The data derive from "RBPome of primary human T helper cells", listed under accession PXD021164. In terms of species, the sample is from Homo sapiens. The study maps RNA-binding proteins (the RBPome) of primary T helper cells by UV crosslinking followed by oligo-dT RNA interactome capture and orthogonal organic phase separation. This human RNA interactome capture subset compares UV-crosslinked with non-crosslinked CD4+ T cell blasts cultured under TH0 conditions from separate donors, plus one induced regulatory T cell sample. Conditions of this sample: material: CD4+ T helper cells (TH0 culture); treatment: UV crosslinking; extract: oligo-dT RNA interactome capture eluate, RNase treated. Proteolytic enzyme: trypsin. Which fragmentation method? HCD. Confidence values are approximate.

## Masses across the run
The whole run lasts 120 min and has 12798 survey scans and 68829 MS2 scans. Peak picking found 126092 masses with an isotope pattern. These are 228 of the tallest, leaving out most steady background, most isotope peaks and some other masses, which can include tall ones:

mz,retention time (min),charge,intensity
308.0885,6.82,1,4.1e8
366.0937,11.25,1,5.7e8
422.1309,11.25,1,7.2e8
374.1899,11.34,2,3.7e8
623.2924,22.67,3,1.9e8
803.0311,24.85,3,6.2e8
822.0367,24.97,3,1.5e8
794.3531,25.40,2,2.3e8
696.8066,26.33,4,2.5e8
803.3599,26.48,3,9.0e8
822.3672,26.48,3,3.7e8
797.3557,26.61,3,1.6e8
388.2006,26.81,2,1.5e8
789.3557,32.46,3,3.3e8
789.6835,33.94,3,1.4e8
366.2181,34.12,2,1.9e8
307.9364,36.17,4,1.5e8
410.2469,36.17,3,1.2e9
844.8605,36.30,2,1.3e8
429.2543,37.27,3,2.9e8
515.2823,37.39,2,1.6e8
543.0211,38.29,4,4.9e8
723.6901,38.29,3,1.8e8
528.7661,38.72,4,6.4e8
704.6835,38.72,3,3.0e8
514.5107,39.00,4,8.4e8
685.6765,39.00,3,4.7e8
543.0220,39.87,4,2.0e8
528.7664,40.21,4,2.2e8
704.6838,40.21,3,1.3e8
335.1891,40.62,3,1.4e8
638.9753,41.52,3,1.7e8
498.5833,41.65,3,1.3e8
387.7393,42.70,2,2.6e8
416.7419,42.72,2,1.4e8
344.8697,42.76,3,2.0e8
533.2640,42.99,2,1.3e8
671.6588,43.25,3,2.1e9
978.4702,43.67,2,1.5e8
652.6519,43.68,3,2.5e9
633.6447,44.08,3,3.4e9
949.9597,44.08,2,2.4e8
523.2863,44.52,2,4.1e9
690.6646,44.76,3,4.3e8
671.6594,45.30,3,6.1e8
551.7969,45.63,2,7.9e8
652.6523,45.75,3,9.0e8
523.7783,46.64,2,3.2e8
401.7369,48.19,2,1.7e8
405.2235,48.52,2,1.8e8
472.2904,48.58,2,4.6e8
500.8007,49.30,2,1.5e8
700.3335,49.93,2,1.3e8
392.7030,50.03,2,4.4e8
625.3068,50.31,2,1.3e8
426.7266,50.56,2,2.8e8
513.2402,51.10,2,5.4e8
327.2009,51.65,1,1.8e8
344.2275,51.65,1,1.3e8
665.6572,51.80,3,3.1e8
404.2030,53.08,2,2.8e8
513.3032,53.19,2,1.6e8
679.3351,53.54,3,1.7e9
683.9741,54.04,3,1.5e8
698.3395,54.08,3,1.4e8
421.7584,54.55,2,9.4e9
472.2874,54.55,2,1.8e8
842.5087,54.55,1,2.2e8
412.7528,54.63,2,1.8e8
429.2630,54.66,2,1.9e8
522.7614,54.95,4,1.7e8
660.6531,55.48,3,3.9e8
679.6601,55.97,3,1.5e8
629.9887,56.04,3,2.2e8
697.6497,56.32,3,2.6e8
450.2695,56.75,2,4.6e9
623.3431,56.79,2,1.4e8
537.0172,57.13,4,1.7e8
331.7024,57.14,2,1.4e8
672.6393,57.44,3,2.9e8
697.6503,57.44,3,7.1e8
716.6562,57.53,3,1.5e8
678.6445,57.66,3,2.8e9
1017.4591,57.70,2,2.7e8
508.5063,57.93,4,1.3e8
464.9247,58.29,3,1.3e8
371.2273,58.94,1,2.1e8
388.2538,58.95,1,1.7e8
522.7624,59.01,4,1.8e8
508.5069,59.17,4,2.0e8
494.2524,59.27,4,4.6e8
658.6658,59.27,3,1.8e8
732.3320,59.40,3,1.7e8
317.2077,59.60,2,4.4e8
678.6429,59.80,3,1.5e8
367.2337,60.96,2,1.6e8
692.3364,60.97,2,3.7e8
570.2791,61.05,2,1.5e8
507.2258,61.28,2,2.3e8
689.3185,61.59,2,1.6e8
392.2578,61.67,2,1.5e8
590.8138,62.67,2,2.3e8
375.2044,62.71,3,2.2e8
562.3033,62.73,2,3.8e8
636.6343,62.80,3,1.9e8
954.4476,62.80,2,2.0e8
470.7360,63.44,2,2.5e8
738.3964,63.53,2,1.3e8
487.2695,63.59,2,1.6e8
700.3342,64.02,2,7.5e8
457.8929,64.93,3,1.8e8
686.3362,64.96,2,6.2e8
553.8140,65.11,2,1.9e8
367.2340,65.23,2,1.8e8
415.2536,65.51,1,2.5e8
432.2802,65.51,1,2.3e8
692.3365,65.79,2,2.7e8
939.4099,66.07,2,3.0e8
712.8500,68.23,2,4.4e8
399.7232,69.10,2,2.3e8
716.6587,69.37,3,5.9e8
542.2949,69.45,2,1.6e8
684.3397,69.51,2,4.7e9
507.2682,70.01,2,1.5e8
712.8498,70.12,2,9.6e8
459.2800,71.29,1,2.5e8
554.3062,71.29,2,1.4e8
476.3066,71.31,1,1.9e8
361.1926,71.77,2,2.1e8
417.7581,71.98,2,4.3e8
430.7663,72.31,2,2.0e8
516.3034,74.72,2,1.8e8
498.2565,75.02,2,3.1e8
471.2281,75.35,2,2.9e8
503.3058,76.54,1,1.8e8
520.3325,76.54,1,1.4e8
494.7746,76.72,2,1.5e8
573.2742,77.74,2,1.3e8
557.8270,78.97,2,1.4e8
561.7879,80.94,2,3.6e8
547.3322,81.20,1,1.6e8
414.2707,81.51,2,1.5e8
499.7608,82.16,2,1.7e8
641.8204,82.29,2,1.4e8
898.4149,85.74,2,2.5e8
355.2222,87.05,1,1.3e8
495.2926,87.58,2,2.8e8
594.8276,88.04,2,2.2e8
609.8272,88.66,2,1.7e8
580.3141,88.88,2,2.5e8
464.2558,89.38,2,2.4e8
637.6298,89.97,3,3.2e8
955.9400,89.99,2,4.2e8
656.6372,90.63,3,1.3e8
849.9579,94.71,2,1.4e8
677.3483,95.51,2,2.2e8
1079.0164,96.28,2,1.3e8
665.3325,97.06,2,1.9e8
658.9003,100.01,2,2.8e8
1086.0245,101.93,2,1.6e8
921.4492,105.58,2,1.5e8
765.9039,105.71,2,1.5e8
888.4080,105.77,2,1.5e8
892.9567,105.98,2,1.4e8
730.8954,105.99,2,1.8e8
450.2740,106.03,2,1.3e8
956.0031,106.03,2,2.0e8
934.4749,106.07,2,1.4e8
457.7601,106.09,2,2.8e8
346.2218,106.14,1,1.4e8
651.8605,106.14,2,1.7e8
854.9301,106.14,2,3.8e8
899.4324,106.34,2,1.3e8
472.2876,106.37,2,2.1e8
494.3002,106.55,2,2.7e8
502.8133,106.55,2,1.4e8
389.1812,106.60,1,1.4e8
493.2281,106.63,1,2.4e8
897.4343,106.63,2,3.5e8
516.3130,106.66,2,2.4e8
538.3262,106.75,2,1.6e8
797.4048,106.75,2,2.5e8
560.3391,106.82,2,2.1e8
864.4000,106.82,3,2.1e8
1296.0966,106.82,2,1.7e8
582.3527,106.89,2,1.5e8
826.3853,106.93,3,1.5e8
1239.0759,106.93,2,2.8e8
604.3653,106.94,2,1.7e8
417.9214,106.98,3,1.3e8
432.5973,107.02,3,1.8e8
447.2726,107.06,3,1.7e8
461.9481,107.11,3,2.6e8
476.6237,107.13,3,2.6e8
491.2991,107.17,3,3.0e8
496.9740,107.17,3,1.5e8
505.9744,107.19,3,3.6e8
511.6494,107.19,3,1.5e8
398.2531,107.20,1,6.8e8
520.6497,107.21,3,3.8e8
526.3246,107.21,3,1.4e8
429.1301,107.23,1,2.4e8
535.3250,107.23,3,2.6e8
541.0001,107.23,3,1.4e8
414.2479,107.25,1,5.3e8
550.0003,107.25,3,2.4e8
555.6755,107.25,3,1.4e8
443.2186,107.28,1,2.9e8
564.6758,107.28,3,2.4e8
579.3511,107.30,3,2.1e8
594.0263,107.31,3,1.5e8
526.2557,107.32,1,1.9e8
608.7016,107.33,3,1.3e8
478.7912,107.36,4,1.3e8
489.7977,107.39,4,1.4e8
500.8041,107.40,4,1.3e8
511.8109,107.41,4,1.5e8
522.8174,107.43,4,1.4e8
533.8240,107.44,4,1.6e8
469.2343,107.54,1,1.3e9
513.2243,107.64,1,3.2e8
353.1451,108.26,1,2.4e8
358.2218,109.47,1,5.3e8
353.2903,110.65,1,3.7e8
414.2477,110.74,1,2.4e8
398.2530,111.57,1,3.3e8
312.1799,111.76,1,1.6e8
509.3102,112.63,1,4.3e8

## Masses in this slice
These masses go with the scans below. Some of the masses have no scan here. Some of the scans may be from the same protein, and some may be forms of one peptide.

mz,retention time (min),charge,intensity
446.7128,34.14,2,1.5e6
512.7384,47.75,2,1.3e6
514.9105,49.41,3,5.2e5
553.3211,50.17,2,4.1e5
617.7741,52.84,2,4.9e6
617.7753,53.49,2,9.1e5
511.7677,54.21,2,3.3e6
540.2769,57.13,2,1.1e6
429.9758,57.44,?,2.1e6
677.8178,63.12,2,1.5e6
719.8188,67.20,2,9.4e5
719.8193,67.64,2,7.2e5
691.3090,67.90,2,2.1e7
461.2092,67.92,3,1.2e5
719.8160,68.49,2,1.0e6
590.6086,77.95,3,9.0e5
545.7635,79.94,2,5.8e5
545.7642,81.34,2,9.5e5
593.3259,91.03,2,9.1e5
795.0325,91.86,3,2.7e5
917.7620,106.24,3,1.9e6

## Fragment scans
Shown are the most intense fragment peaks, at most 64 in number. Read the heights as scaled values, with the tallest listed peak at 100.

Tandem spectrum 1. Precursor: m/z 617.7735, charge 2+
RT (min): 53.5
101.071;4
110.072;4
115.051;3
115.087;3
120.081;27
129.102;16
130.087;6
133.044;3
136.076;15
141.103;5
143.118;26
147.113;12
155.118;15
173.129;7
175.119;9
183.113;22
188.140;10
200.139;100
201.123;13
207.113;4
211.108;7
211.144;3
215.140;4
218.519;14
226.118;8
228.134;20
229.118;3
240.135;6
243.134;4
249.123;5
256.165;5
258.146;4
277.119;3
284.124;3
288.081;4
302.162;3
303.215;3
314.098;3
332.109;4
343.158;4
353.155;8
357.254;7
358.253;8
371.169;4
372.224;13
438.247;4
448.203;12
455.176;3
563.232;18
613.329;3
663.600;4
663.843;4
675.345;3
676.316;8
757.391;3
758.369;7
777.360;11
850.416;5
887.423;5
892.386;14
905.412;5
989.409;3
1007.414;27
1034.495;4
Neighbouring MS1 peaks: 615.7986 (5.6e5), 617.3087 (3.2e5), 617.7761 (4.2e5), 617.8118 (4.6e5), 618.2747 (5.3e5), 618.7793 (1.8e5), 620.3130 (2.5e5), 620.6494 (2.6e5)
Proposed peptides:
  NLDDTIDD[Carbamidomethyl]EK [65%]
  NLDDTIDDE[Carbamidomethyl]K [5%]
Assignments for the leading candidate: 129.102 (y1-H2O) | 130.087 (y1-NH3) | 147.113 (y1) | 200.139 (a2) | 201.123 (int LD-CO) | 211.108 (b2-NH3) | 215.140 (int TI) | 228.134 (b2) | 229.118 (int LD) | 258.146 (y2-H2O) | 288.081 (int DD[Carbamidomethyl]) | 314.098 (int DDT-H2O) | 332.109 (int DDT) | 343.158 (b3) | 448.203 (y3) | 563.232 (y4) | 676.316 (y5) | 777.360 (y6) | 892.386 (y7) | 989.409 (y8-H2O) | 1007.414 (y8)

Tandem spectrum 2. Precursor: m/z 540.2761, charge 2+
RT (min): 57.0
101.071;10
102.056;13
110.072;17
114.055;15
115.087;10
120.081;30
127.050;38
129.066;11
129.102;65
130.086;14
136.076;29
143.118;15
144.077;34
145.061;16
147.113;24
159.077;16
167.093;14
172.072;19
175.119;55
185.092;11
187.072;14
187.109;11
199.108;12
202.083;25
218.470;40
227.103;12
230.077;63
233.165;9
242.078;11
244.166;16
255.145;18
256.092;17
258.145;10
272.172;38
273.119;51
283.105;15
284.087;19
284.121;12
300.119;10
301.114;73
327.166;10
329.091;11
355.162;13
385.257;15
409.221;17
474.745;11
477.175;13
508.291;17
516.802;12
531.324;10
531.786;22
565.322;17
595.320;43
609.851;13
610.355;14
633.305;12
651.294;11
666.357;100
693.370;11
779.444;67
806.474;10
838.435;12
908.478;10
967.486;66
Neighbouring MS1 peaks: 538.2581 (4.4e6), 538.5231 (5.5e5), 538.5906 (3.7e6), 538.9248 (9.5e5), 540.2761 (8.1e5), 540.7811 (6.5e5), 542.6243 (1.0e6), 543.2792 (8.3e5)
Proposed peptides:
  [Carbamidomethyl]-NEIASVAYR [75%]
  NE[Carbamidomethyl]IASVAYR [5%]
Assignments for the leading candidate: 102.056 (imm E) | 136.076 (imm Y) | 144.077 (a1) | 172.072 (b1) | 175.119 (y1) | 258.145 (int ASV) | 273.119 (a2) | 283.105 (b2-H2O) | 284.087 (b2-NH3) | 301.114 (b2) | 409.221 (y3) | 508.291 (y4) | 595.320 (y5) | 666.357 (y6) | 779.444 (y7) | 908.478 (y8)

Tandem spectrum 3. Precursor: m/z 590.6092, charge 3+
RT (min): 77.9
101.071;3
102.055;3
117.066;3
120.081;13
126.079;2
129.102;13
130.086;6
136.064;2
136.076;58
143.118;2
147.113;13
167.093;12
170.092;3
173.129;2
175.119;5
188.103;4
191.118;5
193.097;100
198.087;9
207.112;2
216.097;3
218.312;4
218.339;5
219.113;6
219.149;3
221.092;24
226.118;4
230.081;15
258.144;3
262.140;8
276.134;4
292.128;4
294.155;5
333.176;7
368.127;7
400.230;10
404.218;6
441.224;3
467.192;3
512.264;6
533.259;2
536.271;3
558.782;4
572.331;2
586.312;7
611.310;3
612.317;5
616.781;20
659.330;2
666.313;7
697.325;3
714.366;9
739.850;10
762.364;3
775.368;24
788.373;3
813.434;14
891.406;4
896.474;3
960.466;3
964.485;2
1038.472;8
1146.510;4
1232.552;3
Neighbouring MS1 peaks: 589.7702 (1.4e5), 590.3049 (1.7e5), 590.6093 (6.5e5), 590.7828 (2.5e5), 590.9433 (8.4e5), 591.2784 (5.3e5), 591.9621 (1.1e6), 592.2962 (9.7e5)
Proposed peptides:
  GYAFVH[Carbamidomethyl]FETQEAADK [90%]
Assignments: 101.071 (imm Q) | 102.055 (imm E) | 120.081 (imm F) | 129.102 (y1-H2O) | 130.086 (y1-NH3) | 136.076 (imm Y) | 147.113 (y1) | 167.093 (y3++) | 191.118 (int AF-CO) | 193.097 (a2) | 219.113 (int AF) | 221.092 (b2) | 262.140 (y2) | 292.128 (b3) | 294.155 (int VH[Carbamidomethyl]) | 333.176 (y3) | 404.218 (y4) | 441.224 (int FVH[Carbamidomethyl]) | 512.264 (int AFVH[Carbamidomethyl]) | 533.259 (y5) | 616.781 (y10++) | 666.313 (y11++) | 739.850 (y12++) | 762.364 (y7) | 775.368 (y13++) | 891.406 (y8) | 1038.472 (y9) | 1232.552 (y10)

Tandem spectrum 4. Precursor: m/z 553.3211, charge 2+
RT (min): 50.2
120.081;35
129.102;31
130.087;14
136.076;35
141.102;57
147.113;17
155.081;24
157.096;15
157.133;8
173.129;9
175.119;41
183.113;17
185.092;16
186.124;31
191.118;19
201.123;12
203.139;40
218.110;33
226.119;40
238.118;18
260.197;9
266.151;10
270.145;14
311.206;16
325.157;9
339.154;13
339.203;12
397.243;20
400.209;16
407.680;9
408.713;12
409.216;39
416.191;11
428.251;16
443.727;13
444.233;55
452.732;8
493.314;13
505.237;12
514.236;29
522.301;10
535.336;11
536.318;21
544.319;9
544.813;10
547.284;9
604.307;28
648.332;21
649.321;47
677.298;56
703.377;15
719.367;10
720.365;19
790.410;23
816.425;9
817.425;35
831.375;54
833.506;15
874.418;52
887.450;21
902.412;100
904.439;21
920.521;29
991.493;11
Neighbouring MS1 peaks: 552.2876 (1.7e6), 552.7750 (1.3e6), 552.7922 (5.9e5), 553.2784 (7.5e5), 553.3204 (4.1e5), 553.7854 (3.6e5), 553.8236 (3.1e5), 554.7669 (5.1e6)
Proposed peptides:
  [Carbamidomethyl]-KSGVGNVFIK [20%]
  K[Carbamidomethyl]SGVGNVFIK [15%]
Assignments for the leading candidate: 120.081 (imm F) | 129.102 (y1-H2O) | 130.087 (y1-NH3) | 147.113 (y1) | 186.124 (b1) | 260.197 (y2) | 339.203 (y6++) | 544.319 (precursor-H2O++) | 544.813 (precursor-NH3++) | 920.521 (y9)

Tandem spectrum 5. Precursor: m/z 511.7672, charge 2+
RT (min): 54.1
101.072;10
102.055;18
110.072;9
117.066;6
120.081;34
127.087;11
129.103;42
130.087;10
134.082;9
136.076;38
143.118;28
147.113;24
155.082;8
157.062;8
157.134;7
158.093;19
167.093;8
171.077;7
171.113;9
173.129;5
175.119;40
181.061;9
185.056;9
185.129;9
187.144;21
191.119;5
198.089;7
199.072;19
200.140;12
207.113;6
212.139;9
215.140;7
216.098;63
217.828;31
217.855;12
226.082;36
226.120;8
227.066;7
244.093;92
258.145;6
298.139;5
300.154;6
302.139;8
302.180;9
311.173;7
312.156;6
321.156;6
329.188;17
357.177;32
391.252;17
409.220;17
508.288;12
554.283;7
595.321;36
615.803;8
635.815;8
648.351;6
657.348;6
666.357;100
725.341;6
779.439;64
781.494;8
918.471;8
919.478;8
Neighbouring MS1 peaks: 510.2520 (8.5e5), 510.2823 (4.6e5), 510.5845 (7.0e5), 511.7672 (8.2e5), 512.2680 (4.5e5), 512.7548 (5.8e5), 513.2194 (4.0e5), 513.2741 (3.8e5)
Proposed peptides:
  NEIASVAYR [99%]
Assignments: 102.055 (imm E) | 136.076 (imm Y) | 143.118 (int VA-CO) | 157.134 (int IA-CO) | 158.093 (y1-NH3) | 171.113 (int VA) | 175.119 (y1) | 185.129 (int IA) | 216.098 (a2) | 226.082 (b2-H2O) | 227.066 (b2-NH3) | 244.093 (b2) | 258.145 (int ASV) | 321.156 (y2-NH3) | 357.177 (b3) | 409.220 (y3) | 508.288 (y4) | 595.321 (y5) | 648.351 (y6-H2O) | 666.357 (y6) | 779.439 (y7)

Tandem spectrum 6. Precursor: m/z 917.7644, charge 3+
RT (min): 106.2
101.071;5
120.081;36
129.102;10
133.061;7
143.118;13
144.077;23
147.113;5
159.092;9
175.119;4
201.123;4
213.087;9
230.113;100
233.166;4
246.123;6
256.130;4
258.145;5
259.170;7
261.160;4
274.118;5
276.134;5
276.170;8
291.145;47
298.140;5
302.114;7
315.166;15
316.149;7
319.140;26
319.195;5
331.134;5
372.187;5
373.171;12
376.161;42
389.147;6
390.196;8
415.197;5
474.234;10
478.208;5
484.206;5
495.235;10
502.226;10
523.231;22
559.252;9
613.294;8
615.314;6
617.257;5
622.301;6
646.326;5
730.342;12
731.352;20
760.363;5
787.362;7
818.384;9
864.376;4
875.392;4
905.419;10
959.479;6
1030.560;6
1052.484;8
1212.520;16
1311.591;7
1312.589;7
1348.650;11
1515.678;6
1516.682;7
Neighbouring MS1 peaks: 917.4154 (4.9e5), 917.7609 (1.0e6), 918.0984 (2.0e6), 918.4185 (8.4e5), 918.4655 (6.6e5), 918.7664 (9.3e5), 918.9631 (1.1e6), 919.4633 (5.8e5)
Proposed peptides:
  VM[Oxidation]LEDGRSKGFGFVC[Carbamidomethyl]FSSPE[Carbamidomethyl]EATK [20%]
  VM[Oxidation]LEDGRSKGFGFVC[Carbamidomethyl]FSSPEE[Carbamidomethyl]ATK [20%]
Assignments for the leading candidate: 120.081 (imm F) | 129.102 (y1-H2O) | 147.113 (y1) | 319.195 (y3) | 731.352 (y6) | 818.384 (y7) | 905.419 (y8) | 1052.484 (y9) | 1212.520 (y10) | 1311.591 (y11) | 1312.589 (y11 iso1) | 1515.678 (y13) | 1516.682 (y13 iso1)

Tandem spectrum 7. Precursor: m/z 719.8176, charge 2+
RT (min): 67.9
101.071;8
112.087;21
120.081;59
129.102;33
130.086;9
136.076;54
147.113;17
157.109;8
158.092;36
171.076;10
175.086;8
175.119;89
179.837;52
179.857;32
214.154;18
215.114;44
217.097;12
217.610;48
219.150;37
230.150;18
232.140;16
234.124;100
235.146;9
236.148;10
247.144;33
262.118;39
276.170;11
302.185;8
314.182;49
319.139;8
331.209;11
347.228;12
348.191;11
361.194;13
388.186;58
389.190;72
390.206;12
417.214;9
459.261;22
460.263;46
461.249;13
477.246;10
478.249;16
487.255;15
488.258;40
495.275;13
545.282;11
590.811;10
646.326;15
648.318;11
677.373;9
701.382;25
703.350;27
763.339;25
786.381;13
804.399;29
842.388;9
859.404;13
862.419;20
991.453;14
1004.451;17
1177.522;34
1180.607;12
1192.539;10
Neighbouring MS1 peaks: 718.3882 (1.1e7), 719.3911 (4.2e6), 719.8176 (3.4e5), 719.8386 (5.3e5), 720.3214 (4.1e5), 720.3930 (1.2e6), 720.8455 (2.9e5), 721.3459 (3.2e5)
Proposed peptides:
  NFGEEVDDE[Carbamidomethyl]SLK [40%]
  NFGEEVDD[Carbamidomethyl]ESLK [35%]
Assignments for the leading candidate: 120.081 (imm F) | 129.102 (y1-H2O) | 130.086 (y1-NH3) | 147.113 (y1) | 234.124 (a2) | 262.118 (b2) | 319.139 (b3) | 347.228 (y3) | 648.318 (y5) | 763.339 (y6) | 862.419 (y7) | 991.453 (y8) | 1177.522 (y10)

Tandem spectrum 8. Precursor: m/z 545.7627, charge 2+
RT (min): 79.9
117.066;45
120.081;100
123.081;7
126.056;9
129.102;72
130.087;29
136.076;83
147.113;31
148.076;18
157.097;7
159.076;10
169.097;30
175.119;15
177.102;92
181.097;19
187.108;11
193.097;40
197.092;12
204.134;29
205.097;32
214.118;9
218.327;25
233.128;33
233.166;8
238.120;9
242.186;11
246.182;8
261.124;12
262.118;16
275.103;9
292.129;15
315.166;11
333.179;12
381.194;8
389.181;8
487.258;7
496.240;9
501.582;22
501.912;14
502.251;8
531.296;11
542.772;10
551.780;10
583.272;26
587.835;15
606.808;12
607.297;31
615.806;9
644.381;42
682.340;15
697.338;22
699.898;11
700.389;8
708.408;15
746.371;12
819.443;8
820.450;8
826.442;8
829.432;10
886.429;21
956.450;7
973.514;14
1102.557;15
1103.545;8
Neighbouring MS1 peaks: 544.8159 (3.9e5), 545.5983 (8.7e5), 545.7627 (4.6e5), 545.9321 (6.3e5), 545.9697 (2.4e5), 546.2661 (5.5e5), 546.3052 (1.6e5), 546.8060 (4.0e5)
Proposed peptides:
  GFGFVSYE[Carbamidomethyl]K [75%]
Assignments: 120.081 (imm F) | 129.102 (y1-H2O) | 130.087 (y1-NH3) | 136.076 (imm Y) | 147.113 (y1) | 177.102 (a2) | 205.097 (b2) | 262.118 (b3) | 315.166 (y2-H2O) | 333.179 (y2) | 496.240 (y3) | 583.272 (y4) | 682.340 (y5) | 886.429 (y7)

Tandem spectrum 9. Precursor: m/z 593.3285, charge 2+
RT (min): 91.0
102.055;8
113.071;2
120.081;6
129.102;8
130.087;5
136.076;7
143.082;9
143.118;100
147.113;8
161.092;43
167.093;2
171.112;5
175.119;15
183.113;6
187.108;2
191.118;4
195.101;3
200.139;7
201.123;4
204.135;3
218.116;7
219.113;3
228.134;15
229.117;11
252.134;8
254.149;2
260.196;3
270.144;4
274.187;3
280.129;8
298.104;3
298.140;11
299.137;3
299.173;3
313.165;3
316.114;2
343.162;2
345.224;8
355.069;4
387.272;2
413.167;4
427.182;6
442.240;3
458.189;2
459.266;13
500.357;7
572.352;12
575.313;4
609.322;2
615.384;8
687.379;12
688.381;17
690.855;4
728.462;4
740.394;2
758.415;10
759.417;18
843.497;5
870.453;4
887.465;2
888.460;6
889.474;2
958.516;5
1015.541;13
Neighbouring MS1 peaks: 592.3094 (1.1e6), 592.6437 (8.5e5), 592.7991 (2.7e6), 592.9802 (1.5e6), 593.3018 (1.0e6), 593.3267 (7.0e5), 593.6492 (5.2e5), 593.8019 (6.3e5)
Proposed peptides:
  [Carbamidomethyl]-LGDDIDLIVR [85%]
Assignments: 143.118 (a1) | 171.112 (b1) | 175.119 (y1) | 200.139 (a2) | 228.134 (b2) | 274.187 (y2) | 343.162 (b3) | 387.272 (y3) | 458.189 (b4) | 500.357 (y4) | 615.384 (y5) | 728.462 (y6) | 843.497 (y7) | 958.516 (y8) | 1015.541 (y9)

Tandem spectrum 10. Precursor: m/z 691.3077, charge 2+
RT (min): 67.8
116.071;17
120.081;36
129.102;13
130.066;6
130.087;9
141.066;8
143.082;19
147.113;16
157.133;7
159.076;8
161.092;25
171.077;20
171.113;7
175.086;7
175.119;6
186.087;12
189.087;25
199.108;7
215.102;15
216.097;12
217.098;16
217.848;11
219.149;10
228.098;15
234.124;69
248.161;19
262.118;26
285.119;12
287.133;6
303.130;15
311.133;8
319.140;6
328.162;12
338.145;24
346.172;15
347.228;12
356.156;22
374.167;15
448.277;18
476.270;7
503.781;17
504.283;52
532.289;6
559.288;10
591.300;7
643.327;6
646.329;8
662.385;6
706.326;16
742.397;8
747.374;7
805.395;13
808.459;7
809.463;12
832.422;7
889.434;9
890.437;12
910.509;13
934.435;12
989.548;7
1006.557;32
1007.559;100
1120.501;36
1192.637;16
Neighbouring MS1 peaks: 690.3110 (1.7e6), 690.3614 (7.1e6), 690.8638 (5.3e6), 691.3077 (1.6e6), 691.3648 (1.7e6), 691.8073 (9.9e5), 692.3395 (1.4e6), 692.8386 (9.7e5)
Proposed peptides:
  NFGEEVDDESLK [99%]
Assignments: 120.081 (imm F) | 129.102 (y1-H2O) | 130.087 (y1-NH3) | 147.113 (y1) | 234.124 (a2) | 262.118 (b2) | 319.140 (b3) | 347.228 (y3) | 476.270 (y4) | 591.300 (y5) | 706.326 (y6) | 805.395 (y7) | 934.435 (y8) | 1120.501 (y10)
Apparently also in the isolation window: STGGAPTFNVTVTK (2+), giving 189.087 (b2) | 248.161 (y2) | 303.130 (b4) | 374.167 (b5) | 448.277 (y4) | 808.459 (y7) | 1006.557 (y9)

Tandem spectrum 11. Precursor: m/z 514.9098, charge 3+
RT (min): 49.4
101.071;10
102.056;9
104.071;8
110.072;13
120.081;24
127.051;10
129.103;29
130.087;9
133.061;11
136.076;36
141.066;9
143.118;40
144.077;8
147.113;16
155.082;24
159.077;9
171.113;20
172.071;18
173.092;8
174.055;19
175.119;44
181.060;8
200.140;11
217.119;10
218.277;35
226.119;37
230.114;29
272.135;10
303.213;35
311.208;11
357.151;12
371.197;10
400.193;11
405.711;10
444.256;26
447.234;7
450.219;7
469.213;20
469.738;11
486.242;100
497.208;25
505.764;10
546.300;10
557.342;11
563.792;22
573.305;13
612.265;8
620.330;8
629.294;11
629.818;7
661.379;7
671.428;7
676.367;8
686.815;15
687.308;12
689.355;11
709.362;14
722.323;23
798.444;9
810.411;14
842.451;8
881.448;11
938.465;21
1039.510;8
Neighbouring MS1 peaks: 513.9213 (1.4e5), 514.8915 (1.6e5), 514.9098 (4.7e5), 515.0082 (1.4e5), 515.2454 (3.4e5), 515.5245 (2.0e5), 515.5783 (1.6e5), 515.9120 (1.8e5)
Proposed peptides:
  VADW[Dioxidation]TGATYQDKR [90%]
Assignments: 101.071 (imm Q) | 136.076 (imm Y) | 143.118 (a2) | 171.113 (b2) | 175.119 (y1) | 230.114 (int TGA) | 303.213 (y2) | 405.711 (y6++) | 469.738 (y8++) | 546.300 (y4) | 629.294 (y10++) | 686.815 (y11++) | 709.362 (y5) | 722.323 (y12++) | 810.411 (y6) | 881.448 (y7) | 938.465 (y8) | 1039.510 (y9)

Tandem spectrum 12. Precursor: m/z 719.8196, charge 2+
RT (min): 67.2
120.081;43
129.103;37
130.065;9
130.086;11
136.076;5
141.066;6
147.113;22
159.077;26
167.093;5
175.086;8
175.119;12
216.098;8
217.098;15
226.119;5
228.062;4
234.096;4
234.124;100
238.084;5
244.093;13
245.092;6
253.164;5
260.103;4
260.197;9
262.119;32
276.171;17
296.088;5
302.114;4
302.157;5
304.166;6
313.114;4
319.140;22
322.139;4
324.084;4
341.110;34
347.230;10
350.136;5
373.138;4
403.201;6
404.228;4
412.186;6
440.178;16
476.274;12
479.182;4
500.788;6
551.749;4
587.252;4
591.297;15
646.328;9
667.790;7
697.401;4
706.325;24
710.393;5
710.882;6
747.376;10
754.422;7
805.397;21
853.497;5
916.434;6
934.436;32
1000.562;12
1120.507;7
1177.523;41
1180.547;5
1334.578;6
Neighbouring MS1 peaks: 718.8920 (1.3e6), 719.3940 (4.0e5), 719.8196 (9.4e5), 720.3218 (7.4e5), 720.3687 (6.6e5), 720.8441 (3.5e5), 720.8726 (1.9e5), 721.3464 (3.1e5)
Relative to scan 10, the neutral mass is about 57.02 Da heavier. The peaks in common include scan 10's b3, y1, y3, y4, y5, y6, y7 and y8. Shifted by that mass: that scan's y10 to 1177.523.
Proposed peptides:
  NFGE[Carbamidomethyl]EVDDESLK [90%]
Assignments: 120.081 (imm F) | 129.103 (y1-H2O) | 130.086 (y1-NH3) | 147.113 (y1) | 216.098 (int GE[Carbamidomethyl]-CO) | 234.124 (a2) | 244.093 (int GE[Carbamidomethyl]) | 245.092 (b2-NH3) | 260.197 (y2) | 262.119 (b2) | 302.114 (b3-NH3) | 319.140 (b3) | 347.230 (y3) | 373.138 (int GE[Carbamidomethyl]E) | 403.201 (y7++) | 476.274 (y4) | 551.749 (y9-H2O++) | 591.297 (y5) | 706.325 (y6) | 805.397 (y7) | 916.434 (y8-H2O) | 934.436 (y8) | 1120.507 (y9) | 1177.523 (y10)

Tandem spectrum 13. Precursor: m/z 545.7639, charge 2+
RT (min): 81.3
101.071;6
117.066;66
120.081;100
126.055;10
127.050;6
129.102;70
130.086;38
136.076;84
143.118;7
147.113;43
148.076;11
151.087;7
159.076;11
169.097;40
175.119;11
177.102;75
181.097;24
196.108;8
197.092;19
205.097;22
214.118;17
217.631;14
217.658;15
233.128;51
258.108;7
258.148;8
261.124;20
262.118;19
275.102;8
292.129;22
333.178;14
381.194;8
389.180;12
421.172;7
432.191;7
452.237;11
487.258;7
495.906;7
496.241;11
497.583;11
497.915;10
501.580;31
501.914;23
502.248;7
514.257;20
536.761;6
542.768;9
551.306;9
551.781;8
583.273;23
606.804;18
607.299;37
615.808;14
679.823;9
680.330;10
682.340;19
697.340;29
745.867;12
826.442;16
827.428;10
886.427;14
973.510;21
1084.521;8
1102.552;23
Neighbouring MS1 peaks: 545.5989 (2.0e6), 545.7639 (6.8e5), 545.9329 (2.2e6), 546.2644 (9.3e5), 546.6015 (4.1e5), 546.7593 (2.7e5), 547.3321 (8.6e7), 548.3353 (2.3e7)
Proposed peptides:
  GFGFVSYE[Carbamidomethyl]K [90%]
Assignments: 120.081 (imm F) | 129.102 (y1-H2O) | 130.086 (y1-NH3) | 136.076 (imm Y) | 147.113 (y1) | 177.102 (a2) | 205.097 (b2) | 262.118 (b3) | 333.178 (y2) | 496.241 (y3) | 536.761 (precursor-H2O++) | 583.273 (y4) | 682.340 (y5) | 886.427 (y7)

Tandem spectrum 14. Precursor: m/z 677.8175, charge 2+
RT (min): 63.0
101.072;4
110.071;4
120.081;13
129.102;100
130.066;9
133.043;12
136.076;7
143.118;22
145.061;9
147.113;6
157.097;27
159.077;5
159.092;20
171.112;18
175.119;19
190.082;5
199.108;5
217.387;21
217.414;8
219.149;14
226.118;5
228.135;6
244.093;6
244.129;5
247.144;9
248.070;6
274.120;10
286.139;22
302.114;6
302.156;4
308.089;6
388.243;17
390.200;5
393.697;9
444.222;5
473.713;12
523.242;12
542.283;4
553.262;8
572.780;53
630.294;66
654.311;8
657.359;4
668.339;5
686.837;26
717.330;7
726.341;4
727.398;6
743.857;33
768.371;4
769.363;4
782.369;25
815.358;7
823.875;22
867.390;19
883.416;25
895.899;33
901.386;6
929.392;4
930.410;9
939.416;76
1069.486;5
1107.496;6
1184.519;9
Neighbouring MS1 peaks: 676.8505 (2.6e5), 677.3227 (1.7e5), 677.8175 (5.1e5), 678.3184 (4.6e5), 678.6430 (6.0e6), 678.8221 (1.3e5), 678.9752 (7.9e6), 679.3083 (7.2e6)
Proposed peptides:
  VADWTGATYQDK [99%]
Assignments: 101.072 (imm Q) | 129.102 (y1-H2O) | 136.076 (imm Y) | 143.118 (a2) | 147.113 (y1) | 159.092 (imm W) | 171.112 (b2) | 244.129 (y2-H2O) | 286.139 (b3) | 390.200 (y3) | 553.262 (y4) | 630.294 (b6) | 654.311 (y5) | 782.369 (y7) | 883.416 (y8) | 1069.486 (y9) | 1184.519 (y10)

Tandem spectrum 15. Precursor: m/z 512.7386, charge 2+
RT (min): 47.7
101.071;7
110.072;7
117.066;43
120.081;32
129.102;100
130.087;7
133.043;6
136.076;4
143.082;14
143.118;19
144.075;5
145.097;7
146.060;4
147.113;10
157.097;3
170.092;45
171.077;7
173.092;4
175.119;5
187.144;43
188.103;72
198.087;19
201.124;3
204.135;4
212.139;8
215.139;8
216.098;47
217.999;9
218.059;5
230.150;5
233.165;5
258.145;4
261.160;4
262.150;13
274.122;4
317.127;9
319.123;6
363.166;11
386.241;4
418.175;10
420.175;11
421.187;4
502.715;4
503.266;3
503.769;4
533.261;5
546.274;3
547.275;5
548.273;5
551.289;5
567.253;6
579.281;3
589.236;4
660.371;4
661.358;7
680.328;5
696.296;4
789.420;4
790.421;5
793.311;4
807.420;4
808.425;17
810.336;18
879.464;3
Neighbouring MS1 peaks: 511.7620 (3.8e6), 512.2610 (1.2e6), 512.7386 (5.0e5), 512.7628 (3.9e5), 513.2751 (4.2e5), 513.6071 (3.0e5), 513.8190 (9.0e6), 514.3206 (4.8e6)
Proposed peptides:
  TLNEW[Trp->Kynurenin]DSR [40%]
Assignments: 175.119 (y1) | 187.144 (a2) | 215.139 (b2) | 262.150 (y2) | 567.253 (y4) | 696.296 (y5) | 793.311 (y6-NH3) | 810.336 (y6)

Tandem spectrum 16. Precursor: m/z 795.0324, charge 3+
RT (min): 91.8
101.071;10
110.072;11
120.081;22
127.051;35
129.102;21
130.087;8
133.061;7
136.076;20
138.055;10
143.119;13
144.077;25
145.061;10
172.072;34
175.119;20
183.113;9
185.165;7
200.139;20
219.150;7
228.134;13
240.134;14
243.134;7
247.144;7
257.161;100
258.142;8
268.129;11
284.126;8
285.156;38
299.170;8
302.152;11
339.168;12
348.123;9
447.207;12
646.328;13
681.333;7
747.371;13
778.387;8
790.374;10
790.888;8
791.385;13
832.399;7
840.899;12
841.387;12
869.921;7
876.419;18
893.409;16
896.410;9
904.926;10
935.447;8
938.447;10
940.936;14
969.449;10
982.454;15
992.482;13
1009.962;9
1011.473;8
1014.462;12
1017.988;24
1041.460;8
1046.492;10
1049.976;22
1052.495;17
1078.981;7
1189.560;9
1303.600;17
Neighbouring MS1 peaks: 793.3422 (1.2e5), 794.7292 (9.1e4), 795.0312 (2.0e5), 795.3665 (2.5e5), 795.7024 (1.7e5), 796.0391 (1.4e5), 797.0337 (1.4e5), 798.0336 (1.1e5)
Proposed peptides:
  [Carbamidomethyl]-NLAM[Oxidation]EATYINHNFSQQC[Carbamidomethyl]LR [75%]
Assignments: 101.071 (imm Q) | 110.072 (imm H) | 120.081 (imm F) | 136.076 (imm Y) | 144.077 (a1) | 172.072 (b1) | 175.119 (y1) | 200.139 (int IN-CO) | 228.134 (int IN) | 257.161 (a2) | 268.129 (b2-NH3) | 285.156 (b2) | 339.168 (b3-NH3) | 348.123 (int AM[Oxidation]E) | 790.374 (y12++) | 791.385 (y6) | 840.899 (y13++) | 876.419 (y14++) | 938.447 (y7) | 940.936 (y15++) | 982.454 (y16-CH4SO++) | 1014.462 (y16++) | 1041.460 (y17-NH3++) | 1049.976 (y17++) | 1052.495 (y8) | 1189.560 (y9) | 1303.600 (y10)

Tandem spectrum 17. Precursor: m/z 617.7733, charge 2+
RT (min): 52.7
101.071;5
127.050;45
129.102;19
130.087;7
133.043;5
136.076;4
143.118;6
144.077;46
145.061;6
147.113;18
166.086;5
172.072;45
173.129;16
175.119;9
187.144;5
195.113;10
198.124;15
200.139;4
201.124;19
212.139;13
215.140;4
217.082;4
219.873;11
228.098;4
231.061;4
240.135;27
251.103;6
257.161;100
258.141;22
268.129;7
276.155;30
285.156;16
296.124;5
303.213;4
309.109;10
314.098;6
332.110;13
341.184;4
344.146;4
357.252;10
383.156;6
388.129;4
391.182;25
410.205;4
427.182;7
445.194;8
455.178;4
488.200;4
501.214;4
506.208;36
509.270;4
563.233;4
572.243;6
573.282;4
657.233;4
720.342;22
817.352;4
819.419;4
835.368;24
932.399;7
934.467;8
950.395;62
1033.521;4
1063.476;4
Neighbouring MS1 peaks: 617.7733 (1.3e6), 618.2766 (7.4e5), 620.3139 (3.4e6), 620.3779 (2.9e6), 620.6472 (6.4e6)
Proposed peptides:
  [Carbamidomethyl]-NLDDTIDDEK [80%]
Assignments: 129.102 (y1-H2O) | 130.087 (y1-NH3) | 144.077 (a1) | 147.113 (y1) | 172.072 (b1) | 187.144 (int TI-CO) | 215.140 (int TI) | 217.082 (int DT) | 231.061 (int DD) | 257.161 (a2) | 258.141 (y2-H2O) | 268.129 (b2-NH3) | 276.155 (y2) | 285.156 (b2) | 314.098 (int DDT-H2O) | 332.110 (int DDT) | 344.146 (int LDD) | 383.156 (b3-NH3) | 391.182 (y3) | 445.194 (int LDDT) | 488.200 (y4-H2O) | 506.208 (y4) | 720.342 (y6) | 817.352 (y7-H2O) | 835.368 (y7) | 950.395 (y8) | 1063.476 (y9)

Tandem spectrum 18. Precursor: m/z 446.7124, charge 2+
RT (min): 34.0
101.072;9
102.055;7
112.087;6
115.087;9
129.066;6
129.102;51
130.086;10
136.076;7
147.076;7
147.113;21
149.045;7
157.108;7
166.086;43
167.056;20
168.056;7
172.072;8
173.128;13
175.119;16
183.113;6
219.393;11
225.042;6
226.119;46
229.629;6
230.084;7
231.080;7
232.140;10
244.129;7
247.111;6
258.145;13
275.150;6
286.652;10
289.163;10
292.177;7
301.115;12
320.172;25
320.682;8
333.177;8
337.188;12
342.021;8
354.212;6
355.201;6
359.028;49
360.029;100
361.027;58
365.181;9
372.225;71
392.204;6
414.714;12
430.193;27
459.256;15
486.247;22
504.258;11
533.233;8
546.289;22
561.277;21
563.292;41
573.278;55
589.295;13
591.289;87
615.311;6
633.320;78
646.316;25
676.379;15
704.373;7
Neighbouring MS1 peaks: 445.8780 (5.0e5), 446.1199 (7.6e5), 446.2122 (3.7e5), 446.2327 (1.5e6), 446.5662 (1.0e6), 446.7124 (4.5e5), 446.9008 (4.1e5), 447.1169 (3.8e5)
Proposed peptides:
  VM[Oxidation]LE[Carbamidomethyl]DGR [20%]
  VM[Oxidation]LED[Carbamidomethyl]GR [20%]
Assignments for the leading candidate: 112.087 (imm R-NH3) | 157.108 (y1-H2O) | 175.119 (y1) | 183.113 (b2-CH4SO) | 232.140 (y2) | 247.111 (b2) | 414.714 (precursor-CH4SO++) | 533.233 (y4) | 646.316 (y5)

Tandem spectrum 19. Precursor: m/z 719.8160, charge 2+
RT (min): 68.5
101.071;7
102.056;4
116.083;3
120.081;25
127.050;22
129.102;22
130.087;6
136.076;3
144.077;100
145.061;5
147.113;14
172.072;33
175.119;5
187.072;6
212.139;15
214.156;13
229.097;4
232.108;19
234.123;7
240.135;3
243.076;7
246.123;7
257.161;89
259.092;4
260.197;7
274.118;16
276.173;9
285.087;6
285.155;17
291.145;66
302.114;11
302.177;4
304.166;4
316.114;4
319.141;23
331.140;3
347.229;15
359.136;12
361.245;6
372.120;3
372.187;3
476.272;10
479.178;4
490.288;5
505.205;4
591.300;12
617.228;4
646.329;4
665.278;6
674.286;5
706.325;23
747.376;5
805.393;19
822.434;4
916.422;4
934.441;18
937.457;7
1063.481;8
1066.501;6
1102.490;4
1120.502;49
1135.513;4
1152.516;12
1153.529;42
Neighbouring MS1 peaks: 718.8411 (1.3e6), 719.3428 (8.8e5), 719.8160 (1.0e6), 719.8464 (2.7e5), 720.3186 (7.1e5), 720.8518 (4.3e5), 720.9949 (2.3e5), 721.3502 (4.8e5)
Same precursor as scan 12. A modification may sit on another residue here, which would move the fragments between the two sites. Recurring here: that scan's y1, y2, y3, y4, y5, y6, y7 and y8.
Proposed peptides:
  [Carbamidomethyl]-NFGEEVDDESLK [55%]
Assignments: 102.056 (imm E) | 120.081 (imm F) | 129.102 (y1-H2O) | 130.087 (y1-NH3) | 144.077 (a1) | 147.113 (y1) | 172.072 (b1) | 187.072 (int GE) | 259.092 (int EE) | 260.197 (y2) | 291.145 (a2) | 302.114 (b2-NH3) | 316.114 (int GEE) | 319.141 (b2) | 347.229 (y3) | 359.136 (b3-NH3) | 476.272 (y4) | 505.205 (b4) | 591.300 (y5) | 706.325 (y6) | 805.393 (y7) | 916.422 (y8-H2O) | 934.441 (y8) | 1063.481 (y9) | 1102.490 (y10-H2O) | 1120.502 (y10)

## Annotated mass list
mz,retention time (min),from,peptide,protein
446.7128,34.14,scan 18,VM[Oxidation]LE[Carbamidomethyl]DGR (only a guess),"PABPC4, if the peptide is right"
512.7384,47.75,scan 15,TLNEW[Trp->Kynurenin]DSR (only a guess),"EIF3D, if the peptide is right"
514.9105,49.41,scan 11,VADW[Dioxidation]TGATYQDKR,EIF3D
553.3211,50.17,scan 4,[Carbamidomethyl]-KSGVGNVFIK (only a guess),"PABPC4 (or a close relative), if the peptide is right"
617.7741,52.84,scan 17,[Carbamidomethyl]-NLDDTIDDEK (uncertain),"PABPC4 (or a close relative), if the peptide is right"
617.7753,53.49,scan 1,NLDDTIDD[Carbamidomethyl]EK (uncertain),"PABPC4 (or a close relative), if the peptide is right"
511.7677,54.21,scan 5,NEIASVAYR,EIF3D
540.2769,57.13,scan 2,[Carbamidomethyl]-NEIASVAYR (uncertain),"EIF3D, if the peptide is right"
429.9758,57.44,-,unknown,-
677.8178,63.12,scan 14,VADWTGATYQDK,EIF3D
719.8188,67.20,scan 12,NFGE[Carbamidomethyl]EVDDESLK,PABPC4
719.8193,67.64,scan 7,NFGEEVDDE[Carbamidomethyl]SLK (only a guess),"PABPC4, if the peptide is right"
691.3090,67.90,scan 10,NFGEEVDDESLK,PABPC4
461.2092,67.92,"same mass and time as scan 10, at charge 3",NFGEEVDDESLK,PABPC4
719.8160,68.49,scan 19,[Carbamidomethyl]-NFGEEVDDESLK (uncertain),"PABPC4, if the peptide is right"
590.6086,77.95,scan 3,GYAFVH[Carbamidomethyl]FETQEAADK,PABPC4
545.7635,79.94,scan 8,GFGFVSYE[Carbamidomethyl]K (uncertain),"PABPC4, if the peptide is right"
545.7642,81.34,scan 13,GFGFVSYE[Carbamidomethyl]K,PABPC4
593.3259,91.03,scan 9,[Carbamidomethyl]-LGDDIDLIVR,EIF3D
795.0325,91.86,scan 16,[Carbamidomethyl]-NLAM[Oxidation]EATYINHNFSQQC[Carbamidomethyl]LR (uncertain),"EIF3D, if the peptide is right"
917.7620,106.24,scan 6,VM[Oxidation]LEDGRSKGFGFVC[Carbamidomethyl]FSSPE[Carbamidomethyl]EATK (only a guess),"PABPC4, if the peptide is right"

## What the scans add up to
- Scans 3, 10, 12 and 13: 3 peptides of Polyadenylate-binding protein 4 (PABPC4, Q13310). These scans cover residues 139-153, 197-208 and 232-240 of its 644 residues. Scans 1, 4, 6, 7, 8, 17, 18 and 19 may belong here too.
- Scans 5, 9, 11 and 14: 4 peptides of Eukaryotic translation initiation factor 3 subunit D (EIF3D, O15371). These scans cover residues 42-54, 351-359 and 365-374 of its 548 residues. Scans 2, 15 and 16 may belong here too.